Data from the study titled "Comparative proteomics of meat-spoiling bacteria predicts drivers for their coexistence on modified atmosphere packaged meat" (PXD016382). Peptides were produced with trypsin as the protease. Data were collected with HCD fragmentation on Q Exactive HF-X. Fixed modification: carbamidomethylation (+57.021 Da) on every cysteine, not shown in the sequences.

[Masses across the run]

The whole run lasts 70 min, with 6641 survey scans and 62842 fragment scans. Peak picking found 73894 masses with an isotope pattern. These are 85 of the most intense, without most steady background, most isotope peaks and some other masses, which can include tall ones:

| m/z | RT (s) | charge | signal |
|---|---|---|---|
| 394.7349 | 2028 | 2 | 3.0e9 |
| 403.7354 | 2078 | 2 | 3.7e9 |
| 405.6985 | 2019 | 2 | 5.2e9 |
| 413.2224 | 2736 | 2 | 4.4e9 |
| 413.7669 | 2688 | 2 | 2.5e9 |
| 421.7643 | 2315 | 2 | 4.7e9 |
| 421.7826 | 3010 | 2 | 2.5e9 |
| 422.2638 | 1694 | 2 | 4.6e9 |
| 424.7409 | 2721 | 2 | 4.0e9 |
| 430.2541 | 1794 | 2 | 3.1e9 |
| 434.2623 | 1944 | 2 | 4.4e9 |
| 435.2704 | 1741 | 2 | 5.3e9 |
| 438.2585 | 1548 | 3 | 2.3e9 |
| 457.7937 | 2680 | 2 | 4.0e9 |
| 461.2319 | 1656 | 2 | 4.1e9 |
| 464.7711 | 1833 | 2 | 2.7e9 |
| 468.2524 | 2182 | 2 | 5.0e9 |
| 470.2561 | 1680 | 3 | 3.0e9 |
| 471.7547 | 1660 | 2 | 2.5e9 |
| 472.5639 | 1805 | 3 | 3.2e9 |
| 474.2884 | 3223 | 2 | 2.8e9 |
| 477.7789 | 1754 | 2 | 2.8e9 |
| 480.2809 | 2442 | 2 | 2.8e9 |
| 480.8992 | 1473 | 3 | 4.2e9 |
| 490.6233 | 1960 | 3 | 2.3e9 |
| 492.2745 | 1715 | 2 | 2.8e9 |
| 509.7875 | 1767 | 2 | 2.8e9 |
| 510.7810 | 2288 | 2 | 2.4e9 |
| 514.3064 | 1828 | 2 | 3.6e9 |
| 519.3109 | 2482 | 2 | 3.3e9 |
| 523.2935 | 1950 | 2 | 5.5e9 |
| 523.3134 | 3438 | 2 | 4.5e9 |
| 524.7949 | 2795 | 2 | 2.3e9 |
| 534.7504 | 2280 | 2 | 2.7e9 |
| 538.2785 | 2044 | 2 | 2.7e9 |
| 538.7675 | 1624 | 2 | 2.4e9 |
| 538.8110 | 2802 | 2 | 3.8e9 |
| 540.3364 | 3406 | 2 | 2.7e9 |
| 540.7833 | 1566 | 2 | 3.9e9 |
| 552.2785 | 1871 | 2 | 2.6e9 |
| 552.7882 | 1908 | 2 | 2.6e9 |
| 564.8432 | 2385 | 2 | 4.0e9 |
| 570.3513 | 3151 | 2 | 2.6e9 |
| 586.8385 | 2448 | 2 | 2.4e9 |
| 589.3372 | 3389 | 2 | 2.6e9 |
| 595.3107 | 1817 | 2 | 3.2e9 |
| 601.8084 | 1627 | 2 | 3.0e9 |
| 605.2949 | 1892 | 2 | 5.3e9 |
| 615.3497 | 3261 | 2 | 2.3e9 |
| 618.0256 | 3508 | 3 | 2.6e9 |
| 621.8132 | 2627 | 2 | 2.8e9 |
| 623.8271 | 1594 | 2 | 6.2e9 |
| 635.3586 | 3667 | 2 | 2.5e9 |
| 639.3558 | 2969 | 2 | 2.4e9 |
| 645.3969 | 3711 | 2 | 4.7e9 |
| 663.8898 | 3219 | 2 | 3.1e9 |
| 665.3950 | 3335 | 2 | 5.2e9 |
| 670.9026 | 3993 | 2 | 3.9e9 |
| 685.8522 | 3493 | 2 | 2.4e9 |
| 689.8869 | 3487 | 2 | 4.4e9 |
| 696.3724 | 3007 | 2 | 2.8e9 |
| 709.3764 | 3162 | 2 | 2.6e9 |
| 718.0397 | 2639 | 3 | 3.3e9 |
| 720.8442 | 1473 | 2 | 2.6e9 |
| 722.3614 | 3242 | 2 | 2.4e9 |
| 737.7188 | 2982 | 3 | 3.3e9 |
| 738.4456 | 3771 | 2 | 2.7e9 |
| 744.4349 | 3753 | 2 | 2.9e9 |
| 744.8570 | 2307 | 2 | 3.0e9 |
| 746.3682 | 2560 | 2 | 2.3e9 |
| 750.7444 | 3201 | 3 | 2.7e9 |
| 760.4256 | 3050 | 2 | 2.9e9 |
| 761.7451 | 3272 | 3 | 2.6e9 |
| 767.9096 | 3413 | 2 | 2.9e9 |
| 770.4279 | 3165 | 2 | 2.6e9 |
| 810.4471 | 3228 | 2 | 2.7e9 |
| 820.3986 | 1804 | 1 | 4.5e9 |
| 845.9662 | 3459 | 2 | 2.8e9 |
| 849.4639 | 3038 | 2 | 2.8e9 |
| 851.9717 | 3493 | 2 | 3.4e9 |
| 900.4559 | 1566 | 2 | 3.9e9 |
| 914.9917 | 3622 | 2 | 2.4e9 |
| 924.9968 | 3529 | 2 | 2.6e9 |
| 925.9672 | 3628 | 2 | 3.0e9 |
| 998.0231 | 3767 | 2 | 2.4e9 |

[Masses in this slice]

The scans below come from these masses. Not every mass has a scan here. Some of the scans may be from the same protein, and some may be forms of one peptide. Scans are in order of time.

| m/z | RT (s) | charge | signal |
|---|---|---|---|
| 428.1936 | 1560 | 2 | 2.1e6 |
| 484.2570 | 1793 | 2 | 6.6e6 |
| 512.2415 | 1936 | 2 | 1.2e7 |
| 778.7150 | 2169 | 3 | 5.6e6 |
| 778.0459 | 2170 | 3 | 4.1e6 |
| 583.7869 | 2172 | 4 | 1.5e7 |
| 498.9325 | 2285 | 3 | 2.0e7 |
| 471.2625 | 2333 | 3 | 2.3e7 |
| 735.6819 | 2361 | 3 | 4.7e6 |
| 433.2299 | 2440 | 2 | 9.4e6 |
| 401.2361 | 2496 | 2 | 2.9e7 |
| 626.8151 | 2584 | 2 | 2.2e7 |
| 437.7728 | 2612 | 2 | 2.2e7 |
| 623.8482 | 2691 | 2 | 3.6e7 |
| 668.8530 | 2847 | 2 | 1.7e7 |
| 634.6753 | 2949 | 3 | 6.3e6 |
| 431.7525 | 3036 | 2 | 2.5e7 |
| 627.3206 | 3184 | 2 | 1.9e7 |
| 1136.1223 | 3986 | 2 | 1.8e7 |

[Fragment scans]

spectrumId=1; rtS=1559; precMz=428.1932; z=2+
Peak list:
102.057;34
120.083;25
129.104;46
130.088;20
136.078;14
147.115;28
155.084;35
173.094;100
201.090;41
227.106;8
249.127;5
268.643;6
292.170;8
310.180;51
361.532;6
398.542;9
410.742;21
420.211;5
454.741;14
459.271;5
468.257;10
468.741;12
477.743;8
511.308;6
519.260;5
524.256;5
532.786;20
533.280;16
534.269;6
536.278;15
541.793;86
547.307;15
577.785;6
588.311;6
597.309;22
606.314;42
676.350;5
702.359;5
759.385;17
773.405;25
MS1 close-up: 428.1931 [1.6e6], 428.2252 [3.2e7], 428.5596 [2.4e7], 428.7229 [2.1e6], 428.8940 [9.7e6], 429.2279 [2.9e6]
Candidate: none found

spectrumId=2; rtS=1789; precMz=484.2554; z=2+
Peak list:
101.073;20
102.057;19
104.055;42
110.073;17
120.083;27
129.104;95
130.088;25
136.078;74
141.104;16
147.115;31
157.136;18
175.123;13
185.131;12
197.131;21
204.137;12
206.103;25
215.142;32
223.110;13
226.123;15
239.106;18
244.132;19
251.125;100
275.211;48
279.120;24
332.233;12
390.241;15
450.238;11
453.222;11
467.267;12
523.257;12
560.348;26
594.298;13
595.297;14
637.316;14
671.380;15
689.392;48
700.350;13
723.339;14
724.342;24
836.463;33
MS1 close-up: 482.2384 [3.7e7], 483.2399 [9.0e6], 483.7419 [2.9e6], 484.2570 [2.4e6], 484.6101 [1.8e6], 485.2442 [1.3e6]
Candidate: MFEAVDKK - 0.99
Annotation: y1 at 147.115, y2 at 275.211, y3 at 390.241, y5 at 560.348, y6 at 689.392, y7 at 836.463, b2 at 279.120, y1-H2O at 129.104, y1-NH3 at 130.088, y6-H2O at 671.380, a2 at 251.125, internal DK at 244.132, immonium E at 102.057, immonium M at 104.055, immonium F at 120.083

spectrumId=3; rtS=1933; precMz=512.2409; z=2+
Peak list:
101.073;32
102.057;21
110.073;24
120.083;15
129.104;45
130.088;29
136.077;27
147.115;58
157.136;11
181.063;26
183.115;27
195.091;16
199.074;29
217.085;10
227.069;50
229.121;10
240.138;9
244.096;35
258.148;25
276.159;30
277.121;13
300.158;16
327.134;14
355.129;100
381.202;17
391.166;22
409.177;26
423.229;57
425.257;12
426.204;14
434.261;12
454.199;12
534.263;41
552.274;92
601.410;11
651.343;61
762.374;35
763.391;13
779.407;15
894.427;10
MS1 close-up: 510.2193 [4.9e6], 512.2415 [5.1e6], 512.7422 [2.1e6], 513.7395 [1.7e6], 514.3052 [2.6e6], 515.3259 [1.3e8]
Candidate: EDQVEFEK - 0.99
Annotation: y1 at 147.115, y2 at 276.159, y3 at 423.229, y4 at 552.274, y5 at 651.343, y6 at 779.407, y7 at 894.427, y1-H2O at 129.104, y1-NH3 at 130.088, y2-H2O at 258.148, y4-H2O at 534.263, y6-NH3 at 762.374, y6-H2O(2+) at 381.202, b2-H2O at 227.069, b3-H2O at 355.129, b4-H2O at 454.199, a1 at 102.057, a2 at 217.085, internal VE at 229.121, internal DQ at 244.096, internal EF at 277.121, immonium Q at 101.073, immonium F at 120.083

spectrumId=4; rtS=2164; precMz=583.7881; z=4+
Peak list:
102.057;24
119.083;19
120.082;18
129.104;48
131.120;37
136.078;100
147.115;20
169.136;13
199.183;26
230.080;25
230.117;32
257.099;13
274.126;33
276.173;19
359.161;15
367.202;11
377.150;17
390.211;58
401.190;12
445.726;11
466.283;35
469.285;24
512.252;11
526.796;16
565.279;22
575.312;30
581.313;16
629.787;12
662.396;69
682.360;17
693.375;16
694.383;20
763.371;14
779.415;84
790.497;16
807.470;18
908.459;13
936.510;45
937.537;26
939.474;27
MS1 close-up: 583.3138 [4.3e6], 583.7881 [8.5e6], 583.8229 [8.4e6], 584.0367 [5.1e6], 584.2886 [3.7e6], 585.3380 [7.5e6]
Candidate: LCYQNKPVEEYEPTDYRK - 0.90
Annotation: y1 at 147.115, y3 at 466.283, y4 at 581.313, y5 at 682.360, y6 at 779.415, y6(2+) at 390.211, y7 at 908.459, y12(2+) at 763.371, b2 at 274.126, y1-H2O at 129.104, y7-H2O(2+) at 445.726, y15-H2O(2+) at 939.474, immonium E at 102.057, immonium Y at 136.078
Likely interfering peptide: NDFKPVVGYK (2+, m/z 583.82): b2 at 230.080, y3 at 367.202, b3 at 377.150, y6 at 662.396, y7 at 790.497

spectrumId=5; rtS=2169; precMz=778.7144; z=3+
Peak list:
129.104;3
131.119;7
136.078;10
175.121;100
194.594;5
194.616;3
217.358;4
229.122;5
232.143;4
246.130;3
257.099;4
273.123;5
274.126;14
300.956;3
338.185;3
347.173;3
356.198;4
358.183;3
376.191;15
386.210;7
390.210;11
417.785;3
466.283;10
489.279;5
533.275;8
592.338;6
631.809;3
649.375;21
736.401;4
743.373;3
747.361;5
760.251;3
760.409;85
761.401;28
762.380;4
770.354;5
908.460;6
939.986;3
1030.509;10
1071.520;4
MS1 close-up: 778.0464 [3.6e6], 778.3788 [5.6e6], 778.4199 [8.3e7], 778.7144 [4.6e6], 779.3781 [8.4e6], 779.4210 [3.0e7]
Candidate: LCYQNKPVEEYEPTDYRK picked at isotope +2 - 0.75 or LCYQN(deam)KPVEEYEPTDYRK picked at isotope +1 - 0.10
Annotation (top candidate): y3 at 466.283, y6(2+) at 390.210, y7 at 908.460, y8 at 1071.520, b2 at 274.126, y1-H2O at 129.104, y6-H2O at 761.401, y6-NH3 at 762.380, a2 at 246.130, immonium Y at 136.078

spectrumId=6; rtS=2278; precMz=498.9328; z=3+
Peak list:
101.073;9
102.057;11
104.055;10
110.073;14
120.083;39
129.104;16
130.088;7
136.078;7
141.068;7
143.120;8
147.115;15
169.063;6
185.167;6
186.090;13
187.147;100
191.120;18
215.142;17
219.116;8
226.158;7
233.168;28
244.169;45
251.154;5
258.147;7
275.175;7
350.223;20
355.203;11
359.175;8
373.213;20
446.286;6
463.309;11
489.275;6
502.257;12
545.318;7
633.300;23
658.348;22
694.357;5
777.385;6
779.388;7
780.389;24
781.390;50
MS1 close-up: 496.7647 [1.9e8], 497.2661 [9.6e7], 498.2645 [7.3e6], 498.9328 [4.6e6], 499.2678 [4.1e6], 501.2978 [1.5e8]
Candidate: IVHLVNGEMEEPK - 0.99
Annotation: y1 at 147.115, y2 at 244.169, y3 at 373.213, y4 at 502.257, y5 at 633.300, b3 at 350.223, b4 at 463.309, y1-H2O at 129.104, y1-NH3 at 130.088, y2-H2O at 226.158, y3-H2O at 355.203, a2 at 185.167, immonium E at 102.057, immonium M at 104.055, immonium H at 110.073

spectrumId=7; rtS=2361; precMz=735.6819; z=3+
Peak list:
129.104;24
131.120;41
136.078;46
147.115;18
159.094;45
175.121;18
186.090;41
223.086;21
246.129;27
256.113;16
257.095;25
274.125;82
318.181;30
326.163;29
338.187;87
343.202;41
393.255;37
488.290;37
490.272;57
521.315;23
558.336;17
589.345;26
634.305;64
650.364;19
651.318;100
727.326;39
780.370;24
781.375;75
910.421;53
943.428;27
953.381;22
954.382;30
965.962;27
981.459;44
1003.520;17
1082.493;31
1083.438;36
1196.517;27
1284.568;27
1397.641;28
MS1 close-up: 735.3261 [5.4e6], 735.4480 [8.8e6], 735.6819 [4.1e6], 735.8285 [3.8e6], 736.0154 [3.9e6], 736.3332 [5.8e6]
Candidate: LCYQNKPVEEYEPTDYR picked at isotope +1 - 0.90
Annotation: y1 at 175.121, y2 at 338.187, y5 at 651.318, y5(2+) at 326.163, y6 at 780.370, y7 at 943.428, y11 at 1397.641, y15(2+) at 965.962, b2 at 274.125, b8 at 1003.520, b2-H2O at 256.113, a2 at 246.129, immonium Y at 136.078, y6 iso1 at 781.375

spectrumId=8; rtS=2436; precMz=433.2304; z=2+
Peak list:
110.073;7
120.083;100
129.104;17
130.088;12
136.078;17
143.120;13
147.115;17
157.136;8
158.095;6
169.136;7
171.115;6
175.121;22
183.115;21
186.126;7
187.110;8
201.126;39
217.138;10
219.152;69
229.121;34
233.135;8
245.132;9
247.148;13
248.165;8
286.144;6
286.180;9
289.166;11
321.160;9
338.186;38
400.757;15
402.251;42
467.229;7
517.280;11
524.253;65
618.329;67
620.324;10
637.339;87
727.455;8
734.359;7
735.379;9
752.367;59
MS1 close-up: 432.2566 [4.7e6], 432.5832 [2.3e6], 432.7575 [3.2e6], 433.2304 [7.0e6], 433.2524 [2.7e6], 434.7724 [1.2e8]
Candidate: LDLGEYR - 0.98
Annotation: y1 at 175.121, y2 at 338.186, y3 at 467.229, y4 at 524.253, y5 at 637.339, y6 at 752.367, b2 at 229.121, y1-NH3 at 158.095, y2-NH3 at 321.160, y6-H2O at 734.359, a2 at 201.126, internal LG-CO at 143.120, internal LG at 171.115, internal DLG at 286.144, immonium Y at 136.078

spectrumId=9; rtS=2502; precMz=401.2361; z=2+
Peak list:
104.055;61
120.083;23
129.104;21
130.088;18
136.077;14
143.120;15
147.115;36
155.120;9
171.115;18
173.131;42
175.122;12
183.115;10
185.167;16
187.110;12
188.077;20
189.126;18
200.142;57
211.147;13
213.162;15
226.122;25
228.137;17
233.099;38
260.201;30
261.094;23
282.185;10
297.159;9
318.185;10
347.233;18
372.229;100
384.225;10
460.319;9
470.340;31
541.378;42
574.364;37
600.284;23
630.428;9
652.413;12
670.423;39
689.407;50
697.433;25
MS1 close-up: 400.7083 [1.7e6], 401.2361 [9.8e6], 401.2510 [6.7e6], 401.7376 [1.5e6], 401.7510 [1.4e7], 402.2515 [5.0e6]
Candidate: MEAPLLK - 0.99
Annotation: y1 at 147.115, y2 at 260.201, y4 at 470.340, y5 at 541.378, y6 at 670.423, b2 at 261.094, y1-H2O at 129.104, y1-NH3 at 130.088, y6-H2O at 652.413, a2 at 233.099, internal APL at 282.185, immonium M at 104.055

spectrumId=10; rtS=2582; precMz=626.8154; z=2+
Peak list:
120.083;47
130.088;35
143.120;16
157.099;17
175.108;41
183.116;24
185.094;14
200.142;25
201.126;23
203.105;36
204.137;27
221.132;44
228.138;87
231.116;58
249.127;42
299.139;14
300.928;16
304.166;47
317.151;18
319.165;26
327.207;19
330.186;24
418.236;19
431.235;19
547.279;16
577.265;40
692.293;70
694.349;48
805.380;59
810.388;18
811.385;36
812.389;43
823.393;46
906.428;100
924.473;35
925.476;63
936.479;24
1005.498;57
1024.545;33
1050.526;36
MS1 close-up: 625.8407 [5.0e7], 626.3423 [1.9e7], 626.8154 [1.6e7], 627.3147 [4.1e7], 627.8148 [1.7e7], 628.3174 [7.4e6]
Candidate: TTNLEFEVDGK - 0.99
Annotation: y2 at 204.137, y3 at 319.165, y4 at 418.236, y5 at 547.279, y6 at 694.349, y7 at 823.393, y8 at 936.479, y9 at 1050.526, b2 at 203.105, b3 at 317.151, y1-NH3 at 130.088, y7-H2O at 805.380, b2-H2O at 185.094, b3-H2O at 299.139, a2 at 175.108, immonium F at 120.083
Likely interfering peptide: FTVTIDSADER (2+, m/z 627.31): b2 at 249.127, y2 at 304.166, y5 at 577.265, y6 at 692.293, y8 at 906.428, y9 at 1005.498

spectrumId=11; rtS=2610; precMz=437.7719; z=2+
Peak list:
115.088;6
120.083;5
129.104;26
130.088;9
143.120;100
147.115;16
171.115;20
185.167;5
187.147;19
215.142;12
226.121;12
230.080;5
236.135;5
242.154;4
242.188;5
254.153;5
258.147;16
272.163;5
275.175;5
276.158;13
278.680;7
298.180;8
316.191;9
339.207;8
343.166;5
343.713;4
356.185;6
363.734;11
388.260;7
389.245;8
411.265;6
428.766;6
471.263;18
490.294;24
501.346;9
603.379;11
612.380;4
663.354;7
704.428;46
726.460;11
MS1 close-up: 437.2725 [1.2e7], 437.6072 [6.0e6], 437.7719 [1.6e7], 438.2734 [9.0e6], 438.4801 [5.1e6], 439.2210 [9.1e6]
Candidate: GITLTIEK - 0.99
Annotation: y1 at 147.115, y2 at 276.158, y3 at 389.245, y4 at 490.294, y5 at 603.379, y6 at 704.428, b2 at 171.115, b3 at 272.163, y1-H2O at 129.104, y1-NH3 at 130.088, y2-H2O at 258.147, y6-H2O(2+) at 343.713, b3-H2O at 254.153, a2 at 143.120, p-H2O(2+) at 428.766, internal IT-CO at 187.147, internal IT at 215.142, internal TLT-H2O at 298.180, internal TLT at 316.191
Likely interfering peptide: LKNDIPQLLQK (3+, m/z 437.27): b2 at 242.188, y2 at 275.175, y3 at 388.260, b4 at 471.263, y4 at 501.346, y6 at 726.460

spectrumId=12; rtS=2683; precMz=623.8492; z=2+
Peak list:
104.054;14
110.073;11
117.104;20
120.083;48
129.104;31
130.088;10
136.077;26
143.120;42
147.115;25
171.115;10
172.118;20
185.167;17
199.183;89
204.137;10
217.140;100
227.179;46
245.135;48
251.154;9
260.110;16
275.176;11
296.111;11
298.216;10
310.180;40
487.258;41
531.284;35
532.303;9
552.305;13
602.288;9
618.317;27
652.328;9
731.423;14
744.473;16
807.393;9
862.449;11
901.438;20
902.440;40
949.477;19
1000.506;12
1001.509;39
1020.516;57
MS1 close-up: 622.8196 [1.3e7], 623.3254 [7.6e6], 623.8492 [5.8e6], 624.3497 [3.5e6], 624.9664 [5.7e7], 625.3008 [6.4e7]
Candidate: IIASMLSPTEGK - 0.99
Annotation: y1 at 147.115, y2 at 204.137, y5 at 531.284, y6 at 618.317, y8 at 862.449, y9 at 949.477, y10 at 1020.516, b2 at 227.179, b3 at 298.216, y1-H2O at 129.104, y1-NH3 at 130.088, a2 at 199.183, immonium M at 104.054

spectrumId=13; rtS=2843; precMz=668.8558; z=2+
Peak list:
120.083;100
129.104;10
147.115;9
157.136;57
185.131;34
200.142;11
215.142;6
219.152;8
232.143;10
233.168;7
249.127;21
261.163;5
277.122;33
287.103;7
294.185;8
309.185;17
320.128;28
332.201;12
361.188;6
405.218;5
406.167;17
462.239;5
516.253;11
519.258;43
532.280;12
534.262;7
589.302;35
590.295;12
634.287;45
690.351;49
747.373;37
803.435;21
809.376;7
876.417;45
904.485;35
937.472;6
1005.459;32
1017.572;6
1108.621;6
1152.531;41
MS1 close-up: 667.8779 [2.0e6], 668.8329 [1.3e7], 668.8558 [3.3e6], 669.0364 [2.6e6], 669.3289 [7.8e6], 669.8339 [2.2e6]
Candidate: GDFLTITGPSGSGK - 0.90
Annotation: y1 at 147.115, y6 at 532.280, y7 at 589.302, y8 at 690.351, y9 at 803.435, y10 at 904.485, y11 at 1017.572, b3 at 320.128, b5 at 534.262, y1-H2O at 129.104, b5-H2O at 516.253, immonium F at 120.083

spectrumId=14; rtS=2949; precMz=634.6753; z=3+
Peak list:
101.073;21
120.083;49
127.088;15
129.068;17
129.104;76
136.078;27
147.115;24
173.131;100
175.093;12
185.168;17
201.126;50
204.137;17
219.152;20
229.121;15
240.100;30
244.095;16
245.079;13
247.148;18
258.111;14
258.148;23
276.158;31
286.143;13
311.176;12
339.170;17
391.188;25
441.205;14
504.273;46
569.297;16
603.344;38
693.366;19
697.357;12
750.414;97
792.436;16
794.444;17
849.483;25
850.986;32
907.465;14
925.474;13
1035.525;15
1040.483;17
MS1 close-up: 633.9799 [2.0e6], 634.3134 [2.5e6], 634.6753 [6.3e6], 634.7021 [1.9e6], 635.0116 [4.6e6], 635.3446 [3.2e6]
Candidate: EQVKPEVDQVFVLDEK - 0.99
Annotation: y1 at 147.115, y2 at 276.158, y3 at 391.188, y4 at 504.273, y5 at 603.344, y6 at 750.414, y7 at 849.483, b2 at 258.111, b8 at 925.474, y1-H2O at 129.104, y2-H2O at 258.148, b2-H2O at 240.100, b3-H2O at 339.170, b6-H2O at 693.366, b7-H2O at 792.436, b8-H2O at 907.465, b9-H2O at 1035.525, internal EV-CO at 201.126, internal VF-CO at 219.152, internal EV at 229.121, internal DQ at 244.095, internal DE at 245.079, internal VF at 247.148, internal PEVD at 441.205, immonium Q at 101.073, immonium F at 120.083

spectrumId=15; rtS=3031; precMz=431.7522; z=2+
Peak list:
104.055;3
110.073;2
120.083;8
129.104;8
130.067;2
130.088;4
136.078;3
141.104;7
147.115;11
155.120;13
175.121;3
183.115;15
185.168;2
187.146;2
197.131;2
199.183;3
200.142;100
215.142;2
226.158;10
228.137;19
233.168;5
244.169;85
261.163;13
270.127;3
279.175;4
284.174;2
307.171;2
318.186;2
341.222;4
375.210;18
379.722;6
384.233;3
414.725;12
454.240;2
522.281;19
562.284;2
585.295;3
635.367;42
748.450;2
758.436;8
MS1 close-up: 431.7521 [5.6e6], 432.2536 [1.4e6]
Candidate: NILFMPK - 0.99
Annotation: y1 at 147.115, y2 at 244.169, y3 at 375.210, y4 at 522.281, y5 at 635.367, y5(2+) at 318.186, y6 at 748.450, b2 at 228.137, b3 at 341.222, y1-H2O at 129.104, y1-NH3 at 130.088, y2-H2O at 226.158, a2 at 200.142, internal LF-CO at 233.168, internal LF at 261.163, immonium M at 104.055, immonium F at 120.083

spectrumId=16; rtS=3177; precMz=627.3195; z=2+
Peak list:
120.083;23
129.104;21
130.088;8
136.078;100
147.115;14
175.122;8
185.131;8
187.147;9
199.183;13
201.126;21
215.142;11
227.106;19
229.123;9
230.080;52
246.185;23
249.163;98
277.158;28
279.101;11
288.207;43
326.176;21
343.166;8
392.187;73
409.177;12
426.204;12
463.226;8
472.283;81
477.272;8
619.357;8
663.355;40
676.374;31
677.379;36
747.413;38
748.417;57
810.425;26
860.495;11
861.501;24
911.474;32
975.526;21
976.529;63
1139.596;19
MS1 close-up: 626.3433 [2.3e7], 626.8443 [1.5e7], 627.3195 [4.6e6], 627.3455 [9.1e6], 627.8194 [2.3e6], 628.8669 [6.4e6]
Candidate: DNLTFPYDIR - 0.99
Annotation: y1 at 175.122, y2 at 288.207, y5 at 663.355, y6 at 810.425, y7 at 911.474, b2 at 230.080, b3 at 343.166, b4-H2O at 426.204, immonium F at 120.083, immonium Y at 136.078
Likely interfering peptide: IYDIAGFPEVK (2+, m/z 626.34): y1 at 147.115, y2 at 246.185, b2 at 277.158, b3 at 392.187, y4 at 472.283, y5 at 619.357, y6 at 676.374, y7 at 747.413, y8 at 860.495, y9 at 975.526

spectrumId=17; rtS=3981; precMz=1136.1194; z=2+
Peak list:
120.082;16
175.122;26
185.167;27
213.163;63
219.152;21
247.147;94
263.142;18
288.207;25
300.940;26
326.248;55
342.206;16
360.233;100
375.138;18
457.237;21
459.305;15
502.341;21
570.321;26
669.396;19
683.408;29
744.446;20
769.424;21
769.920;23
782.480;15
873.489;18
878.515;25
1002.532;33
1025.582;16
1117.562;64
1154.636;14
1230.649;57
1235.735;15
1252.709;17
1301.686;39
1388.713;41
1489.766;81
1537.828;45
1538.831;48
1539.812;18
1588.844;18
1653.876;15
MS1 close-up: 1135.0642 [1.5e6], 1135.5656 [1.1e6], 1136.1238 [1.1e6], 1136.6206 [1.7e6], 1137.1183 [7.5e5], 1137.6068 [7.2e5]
Candidate: VLLLDEVTSALDEENQTIIR - 0.99
Annotation: y1 at 175.122, y2 at 288.207, y4 at 502.341, y6 at 744.446, y7 at 873.489, y8 at 1002.532, y9 at 1117.562, y10 at 1230.649, y11 at 1301.686, y12 at 1388.713, y13 at 1489.766, y14 at 1588.844, b2 at 213.163, b3 at 326.248, b6 at 683.408, b7 at 782.480, a2 at 185.167, internal LLD at 342.206, internal LDEV at 457.237
Likely interfering peptide: VFLVCDPGMVQFGYADLVIK (2+, m/z 1136.09): b2 at 247.147, b3 at 360.233, b4 at 459.305, y8 at 878.515, y9 at 1025.582, y11 at 1252.709, y14 at 1537.828

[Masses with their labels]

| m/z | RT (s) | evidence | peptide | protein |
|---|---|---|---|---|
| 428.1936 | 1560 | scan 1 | not assigned | - |
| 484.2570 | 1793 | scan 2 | MFEAVDKK | Pseudouridine synthase (A0AAW9K751) |
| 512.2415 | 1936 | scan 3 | EDQVEFEK | Pseudouridine synthase (A0AAW9K751) |
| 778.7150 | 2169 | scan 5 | LCYQNKPVEEYEPTDYRK picked at isotope +2 (uncertain) | ybbL |
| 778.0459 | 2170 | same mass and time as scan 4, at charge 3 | LCYQNKPVEEYEPTDYRK | ybbL |
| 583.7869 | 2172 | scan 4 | LCYQNKPVEEYEPTDYRK | ybbL |
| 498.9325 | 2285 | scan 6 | IVHLVNGEMEEPK | ybbL |
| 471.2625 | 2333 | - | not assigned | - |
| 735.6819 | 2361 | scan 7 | LCYQNKPVEEYEPTDYR picked at isotope +1 | ybbL |
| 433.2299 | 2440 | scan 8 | LDLGEYR | Pseudouridine synthase (A0AAW9K751) |
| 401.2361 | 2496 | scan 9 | MEAPLLK | ybbL |
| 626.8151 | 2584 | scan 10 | TTNLEFEVDGK | ybbL |
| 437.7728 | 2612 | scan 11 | GITLTIEK | ybbL |
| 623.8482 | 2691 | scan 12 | IIASMLSPTEGK | ybbL |
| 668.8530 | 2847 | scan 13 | GDFLTITGPSGSGK | ybbL |
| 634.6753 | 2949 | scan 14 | EQVKPEVDQVFVLDEK | Pseudouridine synthase (A0AAW9K751) |
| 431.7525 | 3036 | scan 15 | NILFMPK | ybbL |
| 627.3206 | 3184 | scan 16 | DNLTFPYDIR | ybbL |
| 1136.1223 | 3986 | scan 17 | VLLLDEVTSALDEENQTIIR | ybbL |

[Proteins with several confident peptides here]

- Scans 2, 3, 8 and 14: 4 peptides of Pseudouridine synthase (RAK27_15470, A0AAW9K751). These scans cover residues 39-54, 144-151, 195-202 and 220-226 of its 243 residues.
- Scans 4, 5, 6, 7, 9, 10, 11, 12, 13, 15, 16 and 17: 11 peptides of Putative transporter subunit: ATP-binding component of ABC superfamily (ybbL, A0A0R2J032). These scans cover residues 1-18, 23-44, 50-79, 97-106, 149-175 and 205-217 of its 217 residues.